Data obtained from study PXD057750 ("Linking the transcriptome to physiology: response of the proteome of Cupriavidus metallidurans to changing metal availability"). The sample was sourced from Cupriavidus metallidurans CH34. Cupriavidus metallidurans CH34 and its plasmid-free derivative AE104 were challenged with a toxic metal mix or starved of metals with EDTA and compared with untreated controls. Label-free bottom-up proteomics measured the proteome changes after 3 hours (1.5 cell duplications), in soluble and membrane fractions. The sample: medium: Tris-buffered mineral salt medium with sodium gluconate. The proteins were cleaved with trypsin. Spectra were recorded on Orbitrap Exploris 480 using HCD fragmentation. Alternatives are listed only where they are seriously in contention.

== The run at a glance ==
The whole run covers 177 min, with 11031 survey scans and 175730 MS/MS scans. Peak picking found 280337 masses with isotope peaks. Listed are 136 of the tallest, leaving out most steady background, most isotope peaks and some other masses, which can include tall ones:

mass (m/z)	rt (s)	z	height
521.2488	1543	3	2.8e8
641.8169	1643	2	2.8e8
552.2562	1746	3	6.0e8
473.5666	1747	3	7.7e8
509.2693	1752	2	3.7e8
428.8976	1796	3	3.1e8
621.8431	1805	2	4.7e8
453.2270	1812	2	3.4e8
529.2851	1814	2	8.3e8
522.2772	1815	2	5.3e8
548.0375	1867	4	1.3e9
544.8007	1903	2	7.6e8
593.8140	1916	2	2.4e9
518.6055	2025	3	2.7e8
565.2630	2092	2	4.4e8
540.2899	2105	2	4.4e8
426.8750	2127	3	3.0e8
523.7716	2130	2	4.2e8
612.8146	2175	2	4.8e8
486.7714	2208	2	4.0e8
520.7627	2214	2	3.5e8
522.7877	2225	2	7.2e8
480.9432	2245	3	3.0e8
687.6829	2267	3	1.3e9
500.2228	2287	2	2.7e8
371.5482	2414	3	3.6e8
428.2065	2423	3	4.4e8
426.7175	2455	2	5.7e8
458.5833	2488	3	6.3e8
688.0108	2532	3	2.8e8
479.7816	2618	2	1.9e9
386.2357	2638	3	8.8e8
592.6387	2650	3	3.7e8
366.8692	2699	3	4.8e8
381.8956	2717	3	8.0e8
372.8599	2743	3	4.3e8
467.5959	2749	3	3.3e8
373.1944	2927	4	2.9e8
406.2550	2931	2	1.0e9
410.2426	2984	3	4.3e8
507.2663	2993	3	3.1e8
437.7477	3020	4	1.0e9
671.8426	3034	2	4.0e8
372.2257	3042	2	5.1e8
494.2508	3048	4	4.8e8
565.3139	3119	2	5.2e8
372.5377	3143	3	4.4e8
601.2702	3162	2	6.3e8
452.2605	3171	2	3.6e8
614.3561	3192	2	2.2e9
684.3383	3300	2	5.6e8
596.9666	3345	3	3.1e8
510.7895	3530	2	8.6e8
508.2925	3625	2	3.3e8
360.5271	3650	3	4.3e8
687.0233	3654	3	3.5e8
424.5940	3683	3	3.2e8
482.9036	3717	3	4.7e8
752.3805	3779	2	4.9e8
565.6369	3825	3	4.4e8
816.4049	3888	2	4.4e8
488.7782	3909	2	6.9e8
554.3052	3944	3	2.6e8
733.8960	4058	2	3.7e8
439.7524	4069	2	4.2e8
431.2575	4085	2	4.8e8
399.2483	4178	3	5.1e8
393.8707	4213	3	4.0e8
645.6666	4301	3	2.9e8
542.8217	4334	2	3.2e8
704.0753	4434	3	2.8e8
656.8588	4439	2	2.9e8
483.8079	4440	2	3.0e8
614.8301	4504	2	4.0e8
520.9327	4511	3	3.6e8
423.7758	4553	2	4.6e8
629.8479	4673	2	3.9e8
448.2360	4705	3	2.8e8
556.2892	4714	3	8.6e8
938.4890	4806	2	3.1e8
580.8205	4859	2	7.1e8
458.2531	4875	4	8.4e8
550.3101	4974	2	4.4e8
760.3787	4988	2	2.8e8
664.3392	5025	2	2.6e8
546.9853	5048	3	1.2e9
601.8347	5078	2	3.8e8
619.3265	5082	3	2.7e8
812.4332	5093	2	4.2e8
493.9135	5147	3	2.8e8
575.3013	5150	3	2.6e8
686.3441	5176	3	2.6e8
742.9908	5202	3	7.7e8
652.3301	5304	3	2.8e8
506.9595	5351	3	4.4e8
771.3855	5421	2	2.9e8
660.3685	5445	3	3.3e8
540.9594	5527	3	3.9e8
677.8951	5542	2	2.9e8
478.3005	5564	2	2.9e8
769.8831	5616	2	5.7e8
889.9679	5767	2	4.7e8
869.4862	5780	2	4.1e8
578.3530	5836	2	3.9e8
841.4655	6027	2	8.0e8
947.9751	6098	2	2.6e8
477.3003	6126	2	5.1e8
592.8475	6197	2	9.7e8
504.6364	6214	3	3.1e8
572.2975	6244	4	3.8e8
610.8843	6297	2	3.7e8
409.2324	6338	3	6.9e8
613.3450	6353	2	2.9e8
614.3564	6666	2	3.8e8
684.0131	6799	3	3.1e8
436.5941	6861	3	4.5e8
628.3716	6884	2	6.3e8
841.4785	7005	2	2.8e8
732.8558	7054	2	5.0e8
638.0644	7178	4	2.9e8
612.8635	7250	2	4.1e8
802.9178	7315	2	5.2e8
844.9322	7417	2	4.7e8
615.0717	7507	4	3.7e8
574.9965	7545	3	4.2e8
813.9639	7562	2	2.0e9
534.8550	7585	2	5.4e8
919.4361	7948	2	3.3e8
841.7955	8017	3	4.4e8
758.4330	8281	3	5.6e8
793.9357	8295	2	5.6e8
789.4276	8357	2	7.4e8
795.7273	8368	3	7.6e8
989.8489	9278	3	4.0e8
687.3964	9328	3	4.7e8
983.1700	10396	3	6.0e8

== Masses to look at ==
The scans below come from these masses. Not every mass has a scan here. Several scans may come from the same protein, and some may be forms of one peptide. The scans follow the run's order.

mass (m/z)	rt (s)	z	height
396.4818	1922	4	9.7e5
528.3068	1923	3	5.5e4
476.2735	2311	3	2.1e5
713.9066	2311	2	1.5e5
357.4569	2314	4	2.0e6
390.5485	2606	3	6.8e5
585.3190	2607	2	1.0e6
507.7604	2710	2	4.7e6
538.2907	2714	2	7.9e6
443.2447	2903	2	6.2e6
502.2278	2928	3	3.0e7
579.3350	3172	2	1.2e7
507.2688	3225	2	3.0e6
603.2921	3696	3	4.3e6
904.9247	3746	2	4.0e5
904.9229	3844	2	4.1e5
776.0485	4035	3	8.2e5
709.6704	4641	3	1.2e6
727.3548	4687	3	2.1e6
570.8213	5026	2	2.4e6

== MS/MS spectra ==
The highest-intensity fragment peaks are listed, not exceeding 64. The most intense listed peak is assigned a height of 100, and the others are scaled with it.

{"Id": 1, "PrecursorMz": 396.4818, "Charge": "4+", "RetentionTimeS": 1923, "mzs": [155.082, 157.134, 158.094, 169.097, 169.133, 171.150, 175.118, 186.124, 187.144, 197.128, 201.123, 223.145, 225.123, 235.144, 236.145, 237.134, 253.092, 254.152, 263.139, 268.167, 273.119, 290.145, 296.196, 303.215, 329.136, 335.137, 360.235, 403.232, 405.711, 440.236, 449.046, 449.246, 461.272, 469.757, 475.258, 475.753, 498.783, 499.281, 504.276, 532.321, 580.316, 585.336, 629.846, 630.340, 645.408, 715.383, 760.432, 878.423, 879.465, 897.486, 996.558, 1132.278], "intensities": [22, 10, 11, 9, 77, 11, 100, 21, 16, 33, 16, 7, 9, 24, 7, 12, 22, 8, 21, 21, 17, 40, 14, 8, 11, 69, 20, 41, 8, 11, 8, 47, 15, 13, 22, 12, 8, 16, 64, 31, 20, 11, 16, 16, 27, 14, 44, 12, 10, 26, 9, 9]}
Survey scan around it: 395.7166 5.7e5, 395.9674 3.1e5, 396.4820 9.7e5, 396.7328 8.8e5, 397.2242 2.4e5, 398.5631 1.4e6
Proposed peptides:
- KPVVYVHDLATGKR (very high)
From: Tol-Pal system protein TolB (tolB, Q1LJX8)
Fragment annotation: 175.118 is y1; 303.215 is y2; 360.235 is y3; 532.321 is y5; 645.408 is y6; 760.432 is y7; 254.152 is y7^3; 897.486 is y8; 449.246 is y8^2; 996.558 is y9; 498.783 is y9^2; 580.316 is y10^2; 629.846 is y11^2; 469.757 is b8^2; 158.094 is y1-NH3; 879.465 is y8-H2O; 440.236 is y8-H2O^2; 403.232 is b7-H2O^2; 296.196 is internal PVV

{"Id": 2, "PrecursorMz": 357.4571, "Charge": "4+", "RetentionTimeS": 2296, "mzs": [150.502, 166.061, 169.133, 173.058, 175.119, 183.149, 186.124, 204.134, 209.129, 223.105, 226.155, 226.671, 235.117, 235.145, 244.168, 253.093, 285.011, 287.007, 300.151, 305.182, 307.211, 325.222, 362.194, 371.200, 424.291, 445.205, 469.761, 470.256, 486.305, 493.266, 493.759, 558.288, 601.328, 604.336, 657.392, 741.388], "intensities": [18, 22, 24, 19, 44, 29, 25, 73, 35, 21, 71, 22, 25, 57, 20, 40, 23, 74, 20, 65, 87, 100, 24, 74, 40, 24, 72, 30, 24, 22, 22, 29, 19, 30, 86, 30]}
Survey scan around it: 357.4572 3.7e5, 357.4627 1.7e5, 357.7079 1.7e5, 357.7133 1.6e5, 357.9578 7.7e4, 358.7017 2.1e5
Relative to scan 1, this peptide measures about 156.10 Da lighter. Recurring here: scan 1's b8^2. Shifted by that mass, divided by the ion's charge: scan 1's y3 to 204.134 (y2 here), y7 to 604.336 (y6 here), y8 to 741.388 (y7 here), y8^2 to 371.200 (y7^2 here).
Proposed peptides:
- KPVVYVHDLATGK (very high)
From: Tol-Pal system protein TolB (tolB, Q1LJX8)
Fragment annotation: 204.134 is y2; 305.182 is y3; 604.336 is y6; 741.388 is y7; 371.200 is y7^2; 601.328 is y11^2; 226.155 is b2; 325.222 is b3; 424.291 is b4; 469.761 is b8^2; 186.124 is y2-H2O; 362.194 is y7-H2O^2; 209.129 is b2-NH3; 307.211 is b3-H2O; 253.093 is internal HD

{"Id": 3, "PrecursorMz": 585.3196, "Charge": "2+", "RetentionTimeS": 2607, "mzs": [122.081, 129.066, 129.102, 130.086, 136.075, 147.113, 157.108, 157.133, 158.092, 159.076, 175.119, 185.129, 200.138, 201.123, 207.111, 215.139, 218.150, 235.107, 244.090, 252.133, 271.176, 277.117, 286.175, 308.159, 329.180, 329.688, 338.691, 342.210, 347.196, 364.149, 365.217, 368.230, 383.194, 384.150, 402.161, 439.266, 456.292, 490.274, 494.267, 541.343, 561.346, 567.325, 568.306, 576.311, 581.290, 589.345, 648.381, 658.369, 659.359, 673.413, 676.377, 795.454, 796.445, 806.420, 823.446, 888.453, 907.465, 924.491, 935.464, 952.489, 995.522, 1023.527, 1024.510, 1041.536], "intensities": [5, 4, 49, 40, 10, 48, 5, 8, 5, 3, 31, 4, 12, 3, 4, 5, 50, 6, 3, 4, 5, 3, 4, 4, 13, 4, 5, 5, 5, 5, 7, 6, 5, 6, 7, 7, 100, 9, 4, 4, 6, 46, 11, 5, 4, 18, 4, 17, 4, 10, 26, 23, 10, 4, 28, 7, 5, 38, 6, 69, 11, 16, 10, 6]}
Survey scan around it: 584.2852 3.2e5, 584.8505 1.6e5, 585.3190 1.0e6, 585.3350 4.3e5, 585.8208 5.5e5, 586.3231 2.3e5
Proposed peptides:
- RVAYVSFEAK (very high)
From: Tol-Pal system protein TolB (tolB, Q1LJX8)
Fragment annotation: 147.113 is y1; 218.150 is y2; 347.196 is y3; 581.290 is y5; 490.274 is b4; 589.345 is b5; 676.377 is b6; 338.691 is b6^2; 823.446 is b7; 952.489 is b8; 1023.527 is b9; 129.102 is y1-H2O; 130.086 is y1-NH3; 200.138 is y2-H2O; 201.123 is y2-NH3; 329.180 is y3-H2O; 995.522 is y9-H2O; 286.175 is b5-H2O^2; 658.369 is b6-H2O; 329.688 is b6-H2O^2; 806.420 is b7-NH3; 935.464 is b8-NH3; 648.381 is a6; 795.454 is a7; 924.491 is a8; 576.311 is precursor-H2O^2; 207.111 is internal AY-CO; 235.107 is internal AY; 277.117 is internal FE; 364.149 is internal SFE; 136.075 is imm Y

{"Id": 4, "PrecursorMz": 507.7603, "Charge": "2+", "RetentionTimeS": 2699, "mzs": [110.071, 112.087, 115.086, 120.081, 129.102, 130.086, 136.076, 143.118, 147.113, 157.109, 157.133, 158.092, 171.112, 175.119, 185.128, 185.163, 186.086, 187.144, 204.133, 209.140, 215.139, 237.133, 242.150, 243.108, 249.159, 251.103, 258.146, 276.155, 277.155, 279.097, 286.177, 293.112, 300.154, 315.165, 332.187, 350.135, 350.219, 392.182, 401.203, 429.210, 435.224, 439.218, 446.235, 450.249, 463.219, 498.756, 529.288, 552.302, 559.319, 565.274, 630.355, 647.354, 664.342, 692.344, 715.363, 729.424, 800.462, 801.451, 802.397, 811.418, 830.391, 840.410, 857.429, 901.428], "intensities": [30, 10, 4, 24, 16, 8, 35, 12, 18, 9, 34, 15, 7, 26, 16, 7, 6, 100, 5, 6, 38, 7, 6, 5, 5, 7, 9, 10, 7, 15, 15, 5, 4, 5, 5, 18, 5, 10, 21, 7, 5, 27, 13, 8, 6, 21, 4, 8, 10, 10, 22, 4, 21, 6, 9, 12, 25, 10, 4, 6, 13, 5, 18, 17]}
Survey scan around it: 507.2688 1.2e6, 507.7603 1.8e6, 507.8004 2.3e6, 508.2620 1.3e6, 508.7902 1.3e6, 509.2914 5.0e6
Proposed peptides:
- IADYIYEK (very high)
From: Tol-Pal system protein TolB (tolB, Q1LJX8)
Fragment annotation: 147.113 is y1; 276.155 is y2; 439.218 is y3; 552.302 is y4; 715.363 is y5; 830.391 is y6; 901.428 is y7; 185.128 is b2; 300.154 is b3; 463.219 is b4; 129.102 is y1-H2O; 130.086 is y1-NH3; 258.146 is y2-H2O; 157.133 is a2; 435.224 is a4; 498.756 is precursor-H2O^2; 350.135 is internal ADY; 392.182 is internal DYI; 136.076 is imm Y
Probable second peptide in the scan: TLAVALNQGK (2+), giving 204.133 is y2; 215.139 is b2; 286.177 is b3; 446.235 is y4; 559.319 is y5; 630.355 is y6; 729.424 is y7; 800.462 is y8

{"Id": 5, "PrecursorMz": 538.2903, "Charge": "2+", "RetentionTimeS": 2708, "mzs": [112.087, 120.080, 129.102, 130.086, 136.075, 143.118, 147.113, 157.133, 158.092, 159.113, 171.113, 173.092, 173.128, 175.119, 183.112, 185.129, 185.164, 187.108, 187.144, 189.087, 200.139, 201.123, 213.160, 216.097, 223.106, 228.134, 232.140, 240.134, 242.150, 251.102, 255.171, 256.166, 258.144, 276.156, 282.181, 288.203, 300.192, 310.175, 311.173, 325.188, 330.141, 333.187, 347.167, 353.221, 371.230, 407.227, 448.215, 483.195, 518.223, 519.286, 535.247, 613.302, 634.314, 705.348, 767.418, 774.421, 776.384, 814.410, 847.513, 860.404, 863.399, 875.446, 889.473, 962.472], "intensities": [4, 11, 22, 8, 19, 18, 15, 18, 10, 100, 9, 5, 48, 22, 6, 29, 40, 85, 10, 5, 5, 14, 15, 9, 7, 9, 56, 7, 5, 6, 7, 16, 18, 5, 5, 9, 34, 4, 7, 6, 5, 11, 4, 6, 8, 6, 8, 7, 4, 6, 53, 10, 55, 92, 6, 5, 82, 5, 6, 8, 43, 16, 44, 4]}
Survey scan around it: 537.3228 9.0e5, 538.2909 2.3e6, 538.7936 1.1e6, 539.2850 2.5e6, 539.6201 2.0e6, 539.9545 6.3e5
Proposed peptides:
- SVLAAVSTDGR (very high)
From: Tol-Pal system protein TolB (tolB, Q1LJX8)
Fragment annotation: 175.119 is y1; 232.140 is y2; 347.167 is y3; 448.215 is y4; 535.247 is y5; 634.314 is y6; 705.348 is y7; 776.384 is y8; 889.473 is y9; 187.108 is b2; 300.192 is b3; 371.230 is b4; 158.092 is y1-NH3; 330.141 is y3-NH3; 518.223 is y5-NH3; 282.181 is b3-H2O; 353.221 is b4-H2O; 159.113 is a2; 143.118 is internal AV-CO; 157.133 is internal LA-CO; 171.113 is internal AV; 185.129 is internal LA; 185.164 is internal VL-CO; 189.087 is internal ST; 213.160 is internal VL; 240.134 is internal AVS-H2O; 242.150 is internal AAV; 256.166 is internal LAA; 258.144 is internal AVS; 112.087 is imm R-NH3

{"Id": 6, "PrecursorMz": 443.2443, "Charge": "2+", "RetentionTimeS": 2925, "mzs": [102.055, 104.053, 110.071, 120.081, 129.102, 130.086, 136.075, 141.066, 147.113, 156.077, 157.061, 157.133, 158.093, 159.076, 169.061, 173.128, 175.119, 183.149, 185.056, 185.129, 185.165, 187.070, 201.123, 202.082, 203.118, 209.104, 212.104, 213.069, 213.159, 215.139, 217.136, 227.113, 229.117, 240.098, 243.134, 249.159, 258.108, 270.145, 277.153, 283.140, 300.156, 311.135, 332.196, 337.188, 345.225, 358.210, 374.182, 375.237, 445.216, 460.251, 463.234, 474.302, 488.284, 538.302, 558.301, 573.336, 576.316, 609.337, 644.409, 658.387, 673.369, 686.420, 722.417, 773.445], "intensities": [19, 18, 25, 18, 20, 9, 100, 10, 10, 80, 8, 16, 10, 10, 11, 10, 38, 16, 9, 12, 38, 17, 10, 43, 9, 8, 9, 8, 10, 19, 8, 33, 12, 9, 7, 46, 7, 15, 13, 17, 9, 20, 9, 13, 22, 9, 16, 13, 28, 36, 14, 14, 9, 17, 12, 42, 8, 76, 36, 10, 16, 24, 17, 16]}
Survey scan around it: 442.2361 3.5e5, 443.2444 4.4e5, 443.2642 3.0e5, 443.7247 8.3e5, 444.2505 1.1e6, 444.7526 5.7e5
Proposed peptides:
- YLAYISR (very high)
From: Tol-Pal system protein TolB (tolB, Q1LJX8)
Fragment annotation: 175.119 is y1; 375.237 is y3; 538.302 is y4; 609.337 is y5; 722.417 is y6; 277.153 is b2; 158.093 is y1-NH3; 358.210 is y3-NH3; 249.159 is a2; 136.075 is imm Y

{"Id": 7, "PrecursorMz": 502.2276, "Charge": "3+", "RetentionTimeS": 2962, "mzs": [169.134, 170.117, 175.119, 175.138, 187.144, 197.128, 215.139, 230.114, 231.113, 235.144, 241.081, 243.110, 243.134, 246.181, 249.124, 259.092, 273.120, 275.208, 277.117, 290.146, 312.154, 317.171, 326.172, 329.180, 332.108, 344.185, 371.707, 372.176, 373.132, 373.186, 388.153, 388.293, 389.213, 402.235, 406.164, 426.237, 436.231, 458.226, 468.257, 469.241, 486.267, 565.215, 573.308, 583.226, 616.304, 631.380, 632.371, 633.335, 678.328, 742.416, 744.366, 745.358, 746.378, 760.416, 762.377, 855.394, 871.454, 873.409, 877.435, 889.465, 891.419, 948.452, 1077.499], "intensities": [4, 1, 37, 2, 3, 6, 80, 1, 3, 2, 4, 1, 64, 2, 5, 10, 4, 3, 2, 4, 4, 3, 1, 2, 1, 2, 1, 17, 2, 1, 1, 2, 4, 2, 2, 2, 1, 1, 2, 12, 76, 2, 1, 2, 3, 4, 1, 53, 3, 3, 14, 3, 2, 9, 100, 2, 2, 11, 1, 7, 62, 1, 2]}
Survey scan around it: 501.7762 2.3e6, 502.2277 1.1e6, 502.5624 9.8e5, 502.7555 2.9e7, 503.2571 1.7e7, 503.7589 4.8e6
Proposed peptides: no reliable match
A peptide near this m/z would explain some peaks: IEEFPVDR (2+), giving 175.119 is y1; 243.134 is b2; 290.146 is y2; 372.176 is b3; 389.213 is y3; 486.267 is y4; 633.335 is y5; 762.377 is y6; 891.419 is y7

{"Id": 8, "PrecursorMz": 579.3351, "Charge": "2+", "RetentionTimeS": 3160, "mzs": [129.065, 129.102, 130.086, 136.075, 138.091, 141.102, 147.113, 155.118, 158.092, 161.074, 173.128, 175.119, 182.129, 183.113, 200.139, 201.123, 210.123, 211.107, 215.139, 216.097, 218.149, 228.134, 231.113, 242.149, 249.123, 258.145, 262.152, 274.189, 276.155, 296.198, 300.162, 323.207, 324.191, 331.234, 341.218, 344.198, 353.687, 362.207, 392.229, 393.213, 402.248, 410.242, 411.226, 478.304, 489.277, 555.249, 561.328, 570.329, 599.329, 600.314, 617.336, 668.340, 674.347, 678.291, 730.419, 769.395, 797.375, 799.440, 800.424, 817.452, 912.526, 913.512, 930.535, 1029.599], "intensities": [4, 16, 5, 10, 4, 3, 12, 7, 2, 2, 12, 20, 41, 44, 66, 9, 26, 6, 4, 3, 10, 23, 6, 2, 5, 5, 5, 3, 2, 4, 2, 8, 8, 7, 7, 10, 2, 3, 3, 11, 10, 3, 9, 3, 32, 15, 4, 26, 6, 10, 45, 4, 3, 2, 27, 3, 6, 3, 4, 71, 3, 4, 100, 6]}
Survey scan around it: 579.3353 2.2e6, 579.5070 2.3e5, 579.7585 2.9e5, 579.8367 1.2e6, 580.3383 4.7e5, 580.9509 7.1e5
Proposed peptides:
- QVLSLQSGAVR (very high)
From: Tol-Pal system protein TolB (tolB, Q1LJX8)
Fragment annotation: 175.119 is y1; 274.189 is y2; 402.248 is y4; 489.277 is y5; 617.336 is y6; 730.419 is y7; 817.452 is y8; 930.535 is y9; 1029.599 is y10; 228.134 is b2; 341.218 is b3; 158.092 is y1-NH3; 599.329 is y6-H2O; 600.314 is y6-NH3; 799.440 is y8-H2O; 800.424 is y8-NH3; 912.526 is y9-H2O; 913.512 is y9-NH3; 210.123 is b2-H2O; 211.107 is b2-NH3; 323.207 is b3-H2O; 324.191 is b3-NH3; 410.242 is b4-H2O; 411.226 is b4-NH3; 200.139 is a2; 570.329 is precursor-H2O^2; 129.065 is internal GA; 173.128 is internal LS-CO; 183.113 is internal LS-H2O; 201.123 is internal LS; 216.097 is internal QS; 242.149 is internal LQ

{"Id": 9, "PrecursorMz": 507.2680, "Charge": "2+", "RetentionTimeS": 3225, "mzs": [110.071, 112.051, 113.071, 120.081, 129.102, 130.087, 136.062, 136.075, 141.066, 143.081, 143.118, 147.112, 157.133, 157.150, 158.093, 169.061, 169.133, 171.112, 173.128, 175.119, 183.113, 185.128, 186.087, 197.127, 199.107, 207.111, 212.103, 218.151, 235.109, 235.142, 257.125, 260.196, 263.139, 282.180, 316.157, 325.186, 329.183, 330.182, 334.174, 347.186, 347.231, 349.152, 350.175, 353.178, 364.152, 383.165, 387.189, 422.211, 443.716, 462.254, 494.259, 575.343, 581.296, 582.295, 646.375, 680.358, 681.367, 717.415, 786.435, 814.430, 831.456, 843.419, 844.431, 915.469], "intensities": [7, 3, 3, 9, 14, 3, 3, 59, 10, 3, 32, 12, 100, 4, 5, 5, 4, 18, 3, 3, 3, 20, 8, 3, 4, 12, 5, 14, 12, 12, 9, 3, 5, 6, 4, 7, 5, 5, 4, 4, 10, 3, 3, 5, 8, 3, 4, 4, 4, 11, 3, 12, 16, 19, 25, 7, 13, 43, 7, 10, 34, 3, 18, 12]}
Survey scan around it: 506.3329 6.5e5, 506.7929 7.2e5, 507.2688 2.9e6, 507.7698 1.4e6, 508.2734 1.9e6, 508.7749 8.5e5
Against scan 3, the neutral mass is about 156.10 Da lighter. The peaks in common include scan 3's y1, y2, y3 and y5. Shifted by that mass: scan 3's b4 to 334.174 (b3 here).
Proposed peptides:
- VAYVSFEAK (very high)
From: Tol-Pal system protein TolB (tolB, Q1LJX8)
Fragment annotation: 147.112 is y1; 218.151 is y2; 347.186 is y3; 494.259 is y4; 581.296 is y5; 680.358 is y6; 843.419 is y7; 422.211 is y7^2; 171.112 is b2; 334.174 is b3; 129.102 is y1-H2O; 130.087 is y1-NH3; 329.183 is y3-H2O; 143.118 is a2; 364.152 is internal SFE; 120.081 is imm F; 136.075 is imm Y

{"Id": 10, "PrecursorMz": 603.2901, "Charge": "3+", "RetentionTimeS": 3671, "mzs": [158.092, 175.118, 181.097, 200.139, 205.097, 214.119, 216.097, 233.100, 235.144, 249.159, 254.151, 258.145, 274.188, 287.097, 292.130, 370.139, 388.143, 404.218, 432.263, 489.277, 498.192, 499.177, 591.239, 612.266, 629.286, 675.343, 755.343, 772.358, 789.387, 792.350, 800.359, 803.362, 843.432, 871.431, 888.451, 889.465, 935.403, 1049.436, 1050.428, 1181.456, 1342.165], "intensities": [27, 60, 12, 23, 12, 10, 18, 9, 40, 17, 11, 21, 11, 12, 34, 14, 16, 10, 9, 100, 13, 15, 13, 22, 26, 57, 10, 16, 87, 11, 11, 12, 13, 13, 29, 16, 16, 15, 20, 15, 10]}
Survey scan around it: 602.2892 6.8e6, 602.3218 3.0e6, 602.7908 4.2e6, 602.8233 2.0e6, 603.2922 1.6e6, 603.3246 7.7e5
Proposed peptides:
- DGNTQIYQVNADGSGLR (very high)
From: Tol-Pal system protein TolB (tolB, Q1LJX8)
Fragment annotation: 175.118 is y1; 432.263 is y4; 489.277 is y5; 675.343 is y7; 789.387 is y8; 888.451 is y9; 287.097 is b3; 388.143 is b4; 629.286 is b6; 792.350 is b7; 158.092 is y1-NH3; 772.358 is y8-NH3; 871.431 is y9-NH3; 370.139 is b4-H2O; 498.192 is b5-H2O; 499.177 is b5-NH3; 612.266 is b6-NH3; 214.119 is internal VN; 216.097 is internal NT; 258.145 is internal SGL; 292.130 is internal YQ

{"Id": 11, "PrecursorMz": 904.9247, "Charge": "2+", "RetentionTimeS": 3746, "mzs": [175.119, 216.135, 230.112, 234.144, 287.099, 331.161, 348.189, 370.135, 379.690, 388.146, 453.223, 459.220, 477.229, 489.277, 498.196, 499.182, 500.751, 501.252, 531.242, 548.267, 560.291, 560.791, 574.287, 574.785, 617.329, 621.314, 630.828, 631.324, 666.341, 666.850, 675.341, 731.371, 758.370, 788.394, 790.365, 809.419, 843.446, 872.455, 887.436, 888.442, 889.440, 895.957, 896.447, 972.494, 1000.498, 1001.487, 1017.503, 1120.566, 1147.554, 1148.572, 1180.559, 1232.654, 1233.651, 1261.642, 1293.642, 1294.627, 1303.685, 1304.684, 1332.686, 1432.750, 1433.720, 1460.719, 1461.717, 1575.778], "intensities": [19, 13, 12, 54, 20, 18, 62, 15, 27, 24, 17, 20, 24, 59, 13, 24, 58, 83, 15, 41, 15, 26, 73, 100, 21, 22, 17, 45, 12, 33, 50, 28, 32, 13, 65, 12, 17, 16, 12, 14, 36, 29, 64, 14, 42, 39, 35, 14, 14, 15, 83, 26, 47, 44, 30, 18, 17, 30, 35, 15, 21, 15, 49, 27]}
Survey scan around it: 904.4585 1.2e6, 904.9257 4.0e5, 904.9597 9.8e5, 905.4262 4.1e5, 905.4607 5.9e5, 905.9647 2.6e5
Against scan 10, the neutral mass is about 0.99 Da heavier. Recurring here: scan 10's b3, b4, y1, y5 and y7. Moved by the same mass: that scan's y8 to 790.365, y9 to 889.440.
Proposed peptides:
- DGNTQIYQVN[+0.9840]ADGSGLR (very high)
From: Tol-Pal system protein TolB (tolB, Q1LJX8)
Fragment annotation: 175.119 is y1; 489.277 is y5; 675.341 is y7; 790.365 is y8; 889.440 is y9; 1017.503 is y10; 1180.559 is y11; 1293.642 is y12; 287.099 is b3; 388.146 is b4; 370.135 is b4-H2O; 498.196 is b5-H2O; 499.182 is b5-NH3

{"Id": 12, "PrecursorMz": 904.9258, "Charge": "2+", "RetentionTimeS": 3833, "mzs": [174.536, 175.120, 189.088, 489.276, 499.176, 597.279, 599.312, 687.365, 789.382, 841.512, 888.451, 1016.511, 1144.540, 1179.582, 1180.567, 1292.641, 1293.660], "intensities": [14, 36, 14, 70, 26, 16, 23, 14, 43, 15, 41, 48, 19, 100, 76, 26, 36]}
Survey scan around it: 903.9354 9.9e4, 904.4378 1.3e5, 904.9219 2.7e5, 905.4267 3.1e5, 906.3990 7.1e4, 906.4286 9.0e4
Compared with scan 10, this peptide measures about 0.99 Da heavier. The peaks in common include that scan's y1, y5, y8 and y9.
Proposed peptides:
- DGN[+0.9840]TQIYQVNADGSGLR (moderate)
- DGNTQ[+0.9840]IYQVNADGSGLR (very low)
From: Tol-Pal system protein TolB (tolB, Q1LJX8)
Fragment annotation, assuming the first: 175.120 is y1; 489.276 is y5; 789.382 is y8; 888.451 is y9; 1016.511 is y10; 1179.582 is y11; 1292.641 is y12; 499.176 is b5-H2O

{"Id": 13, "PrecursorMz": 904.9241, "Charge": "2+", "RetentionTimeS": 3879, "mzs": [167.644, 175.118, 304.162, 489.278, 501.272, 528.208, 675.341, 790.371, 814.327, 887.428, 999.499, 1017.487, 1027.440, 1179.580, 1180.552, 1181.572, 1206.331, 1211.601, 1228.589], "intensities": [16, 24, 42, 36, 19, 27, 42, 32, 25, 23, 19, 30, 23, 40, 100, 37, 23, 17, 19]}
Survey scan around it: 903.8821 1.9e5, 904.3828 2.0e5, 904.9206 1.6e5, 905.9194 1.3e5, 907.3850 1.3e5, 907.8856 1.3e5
Same precursor as scan 11, but 2 min later. Shared peaks include scan 11's y1, y5, y7, y8, y10 and y11.
Proposed peptides:
- DGNTQIYQVN[+0.9840]ADGSGLR (high)
From: Tol-Pal system protein TolB (tolB, Q1LJX8)
Fragment annotation: 175.118 is y1; 489.278 is y5; 675.341 is y7; 790.371 is y8; 1017.487 is y10; 1180.552 is y11; 999.499 is y10-H2O

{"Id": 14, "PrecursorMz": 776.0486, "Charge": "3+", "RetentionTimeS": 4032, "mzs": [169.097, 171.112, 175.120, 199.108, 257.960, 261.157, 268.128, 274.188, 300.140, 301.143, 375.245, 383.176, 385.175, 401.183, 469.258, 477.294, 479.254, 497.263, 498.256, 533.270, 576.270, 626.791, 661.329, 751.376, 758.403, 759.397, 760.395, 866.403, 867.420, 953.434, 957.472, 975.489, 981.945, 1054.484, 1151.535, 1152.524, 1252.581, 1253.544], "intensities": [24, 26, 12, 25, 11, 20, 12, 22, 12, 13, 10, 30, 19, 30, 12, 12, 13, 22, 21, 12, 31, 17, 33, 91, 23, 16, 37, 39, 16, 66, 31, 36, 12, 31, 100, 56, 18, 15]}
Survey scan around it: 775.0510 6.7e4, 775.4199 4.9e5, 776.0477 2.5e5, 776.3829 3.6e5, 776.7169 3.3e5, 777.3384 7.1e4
Proposed peptides:
- AKGADAFVAGSVTPTSN[+0.9840]GQYEVR (very high)
From: Tol-Pal system protein TolB (tolB, Q1LJX8)
Fragment annotation: 175.120 is y1; 274.188 is y2; 751.376 is y6; 866.403 is y7; 953.434 is y8; 1054.484 is y9; 1151.535 is y10; 576.270 is y10^2; 1252.581 is y11; 626.791 is y11^2; 661.329 is b7; 760.395 is b8; 975.489 is b11; 957.472 is b11-H2O; 171.112 is internal VA; 199.108 is internal TP

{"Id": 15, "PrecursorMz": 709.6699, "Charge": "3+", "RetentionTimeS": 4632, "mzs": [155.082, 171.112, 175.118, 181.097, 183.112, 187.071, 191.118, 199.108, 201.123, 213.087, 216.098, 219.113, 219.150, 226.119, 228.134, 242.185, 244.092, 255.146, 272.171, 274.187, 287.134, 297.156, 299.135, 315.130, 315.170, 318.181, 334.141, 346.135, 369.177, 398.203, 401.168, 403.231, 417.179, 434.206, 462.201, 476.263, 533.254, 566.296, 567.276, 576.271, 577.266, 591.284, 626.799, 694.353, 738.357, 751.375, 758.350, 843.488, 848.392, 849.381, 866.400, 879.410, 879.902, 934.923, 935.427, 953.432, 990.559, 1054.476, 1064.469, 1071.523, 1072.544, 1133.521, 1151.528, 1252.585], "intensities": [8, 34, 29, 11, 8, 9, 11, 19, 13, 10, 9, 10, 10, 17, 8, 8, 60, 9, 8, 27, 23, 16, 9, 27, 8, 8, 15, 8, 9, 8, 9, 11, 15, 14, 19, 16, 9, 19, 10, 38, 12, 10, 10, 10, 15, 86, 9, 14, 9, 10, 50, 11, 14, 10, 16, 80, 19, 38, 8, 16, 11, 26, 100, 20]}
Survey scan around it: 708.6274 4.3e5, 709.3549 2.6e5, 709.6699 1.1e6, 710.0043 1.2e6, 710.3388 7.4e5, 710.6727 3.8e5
Relative to scan 14, the neutral mass is about 199.14 Da lighter. Shared peaks include that scan's y6, y7, y8, y9, y10, y10^2, y11 and y11^2. Moved by the same mass: scan 14's b7 to 462.201 (b5 here).
Proposed peptides:
- GADAFVAGSVTPTSN[+0.9840]GQYEVR (very high)
From: Tol-Pal system protein TolB (tolB, Q1LJX8)
Fragment annotation: 175.118 is y1; 274.187 is y2; 403.231 is y3; 566.296 is y4; 694.353 is y5; 751.375 is y6; 866.400 is y7; 953.432 is y8; 1054.476 is y9; 1151.528 is y10; 576.271 is y10^2; 1252.585 is y11; 626.799 is y11^2; 244.092 is b3; 315.130 is b4; 462.201 is b5; 848.392 is y7-H2O; 849.381 is y7-NH3; 935.427 is y8-H2O; 1133.521 is y10-H2O; 758.350 is b9-H2O; 216.098 is a3; 287.134 is a4; 434.206 is a5; 171.112 is internal VA; 181.097 is internal TP-H2O; 183.112 is internal VT-H2O; 187.071 is internal AD; 191.118 is internal AF-CO; 199.108 is internal TP; 201.123 is internal VT; 219.113 is internal AF; 228.134 is internal VAG; 318.181 is internal AFV; 334.141 is internal DAF; 401.168 is internal PTSN[+0.9840]

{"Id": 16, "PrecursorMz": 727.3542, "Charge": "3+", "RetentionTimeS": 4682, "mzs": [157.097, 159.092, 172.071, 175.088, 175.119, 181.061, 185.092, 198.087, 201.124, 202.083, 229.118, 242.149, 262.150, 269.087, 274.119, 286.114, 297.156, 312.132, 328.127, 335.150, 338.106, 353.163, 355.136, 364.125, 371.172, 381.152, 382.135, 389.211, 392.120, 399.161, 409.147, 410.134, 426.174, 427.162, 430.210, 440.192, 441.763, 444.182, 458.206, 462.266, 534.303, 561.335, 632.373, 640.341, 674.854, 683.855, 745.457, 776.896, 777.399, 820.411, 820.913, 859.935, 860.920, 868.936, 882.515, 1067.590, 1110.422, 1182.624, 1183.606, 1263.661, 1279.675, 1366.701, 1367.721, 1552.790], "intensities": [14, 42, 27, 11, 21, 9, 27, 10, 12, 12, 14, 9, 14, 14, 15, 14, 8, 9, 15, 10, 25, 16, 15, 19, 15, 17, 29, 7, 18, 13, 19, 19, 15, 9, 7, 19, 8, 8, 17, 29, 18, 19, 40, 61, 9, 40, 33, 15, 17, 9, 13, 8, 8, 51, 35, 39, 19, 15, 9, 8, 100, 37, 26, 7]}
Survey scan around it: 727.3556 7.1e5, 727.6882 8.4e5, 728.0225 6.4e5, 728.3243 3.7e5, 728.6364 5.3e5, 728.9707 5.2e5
Proposed peptides:
- GNNSAPSWSPDGQHLAVSLSR (very high)
From: Tol-Pal system protein TolB (tolB, Q1LJX8)
Fragment annotation: 175.119 is y1; 262.150 is y2; 462.266 is y4; 561.335 is y5; 632.373 is y6; 745.457 is y7; 882.515 is y8; 441.763 is y8^2; 1067.590 is y10; 534.303 is y10^2; 1182.624 is y11; 1279.675 is y12; 640.341 is y12^2; 1366.701 is y13; 683.855 is y13^2; 1552.790 is y14; 776.896 is y14^2; 820.411 is y15^2; 868.936 is y16^2; 172.071 is b2; 286.114 is b3; 444.182 is b5; 674.854 is y13-H2O^2; 859.935 is y16-H2O^2; 269.087 is b3-NH3; 355.136 is b4-H2O; 426.174 is b5-H2O; 427.162 is b5-NH3; 157.097 is internal PS-CO; 185.092 is internal PS; 201.124 is internal SL; 202.083 is internal NS; 274.119 is internal SW; 353.163 is internal PSW-H2O; 371.172 is internal PSW; 458.206 is internal PSWS; 159.092 is imm W; 777.399 is y14^2 13C; 820.913 is y15^2 13C

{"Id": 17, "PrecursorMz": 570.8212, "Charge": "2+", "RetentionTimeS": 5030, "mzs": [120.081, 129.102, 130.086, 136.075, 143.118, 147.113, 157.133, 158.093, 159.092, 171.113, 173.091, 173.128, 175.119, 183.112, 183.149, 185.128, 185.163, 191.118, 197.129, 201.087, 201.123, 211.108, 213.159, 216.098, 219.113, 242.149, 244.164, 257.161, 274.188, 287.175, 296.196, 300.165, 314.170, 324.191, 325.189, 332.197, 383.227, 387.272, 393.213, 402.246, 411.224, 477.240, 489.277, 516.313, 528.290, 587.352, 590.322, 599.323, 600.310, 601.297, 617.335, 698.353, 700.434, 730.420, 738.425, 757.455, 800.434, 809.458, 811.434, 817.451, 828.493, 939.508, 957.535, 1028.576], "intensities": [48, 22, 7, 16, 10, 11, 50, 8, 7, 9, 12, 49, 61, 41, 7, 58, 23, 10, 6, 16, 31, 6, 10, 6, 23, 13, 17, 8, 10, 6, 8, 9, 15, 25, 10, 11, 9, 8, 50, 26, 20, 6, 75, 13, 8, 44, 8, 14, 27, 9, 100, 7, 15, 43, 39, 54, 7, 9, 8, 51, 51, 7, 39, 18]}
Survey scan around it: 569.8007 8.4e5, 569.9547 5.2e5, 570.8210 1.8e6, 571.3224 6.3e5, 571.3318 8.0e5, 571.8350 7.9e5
Relative to scan 8, the neutral mass is about 17.03 Da lighter. Shared peaks include that scan's y1, y2, y4, y5, y6, y7 and y8. Moved by the same mass: that scan's b2 to 211.108, b3 to 324.191.
Proposed peptides:
- [-17.0265]-QVLSLQSGAVR (very high)
From: Tol-Pal system protein TolB (tolB, Q1LJX8)
Fragment annotation: 175.119 is y1; 274.188 is y2; 402.246 is y4; 489.277 is y5; 617.335 is y6; 730.420 is y7; 817.451 is y8; 211.108 is b2; 324.191 is b3; 411.224 is b4; 158.093 is y1-NH3; 257.161 is y2-NH3; 599.323 is y6-H2O; 600.310 is y6-NH3; 300.165 is y6-H2O^2; 393.213 is b4-H2O; 183.112 is a2; 296.196 is a3; 383.227 is a4; 143.118 is internal AV-CO; 171.113 is internal AV; 173.128 is internal LS-CO; 185.163 is internal VL-CO; 201.123 is internal LS; 213.159 is internal VL; 216.098 is internal QS; 242.149 is internal LQ

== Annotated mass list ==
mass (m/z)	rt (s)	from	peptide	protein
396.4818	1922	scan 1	KPVVYVHDLATGKR	tolB
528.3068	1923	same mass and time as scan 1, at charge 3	KPVVYVHDLATGKR	tolB
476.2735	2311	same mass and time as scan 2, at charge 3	KPVVYVHDLATGK	tolB
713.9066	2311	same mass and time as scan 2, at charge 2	KPVVYVHDLATGK	tolB
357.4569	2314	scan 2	KPVVYVHDLATGK	tolB
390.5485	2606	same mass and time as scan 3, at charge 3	RVAYVSFEAK	tolB
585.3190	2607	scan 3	RVAYVSFEAK	tolB
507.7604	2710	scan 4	IADYIYEK	tolB
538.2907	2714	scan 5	SVLAAVSTDGR	tolB
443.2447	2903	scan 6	YLAYISR	tolB
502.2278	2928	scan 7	unknown	-
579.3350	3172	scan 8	QVLSLQSGAVR	tolB
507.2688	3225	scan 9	VAYVSFEAK	tolB
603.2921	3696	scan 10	DGNTQIYQVNADGSGLR	tolB
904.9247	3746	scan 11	DGNTQIYQVN[+0.9840]ADGSGLR	tolB
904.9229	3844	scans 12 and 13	DGNTQIYQVN[+0.9840]ADGSGLR	tolB
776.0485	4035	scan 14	AKGADAFVAGSVTPTSN[+0.9840]GQYEVR	tolB
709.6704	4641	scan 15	GADAFVAGSVTPTSN[+0.9840]GQYEVR	tolB
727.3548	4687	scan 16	GNNSAPSWSPDGQHLAVSLSR	tolB
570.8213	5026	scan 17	[-17.0265]-QVLSLQSGAVR	tolB

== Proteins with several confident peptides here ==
- Scans 1, 2, 3, 4, 5, 6, 8, 9, 10, 11, 12, 13, 14, 15, 16 and 17: 12 peptides of Tol-Pal system protein TolB (tolB, Q1LJX8). These scans cover residues 111-133, 164-171, 226-249, 257-294, 361-367, 414-424 and 427-437 of its 446 residues.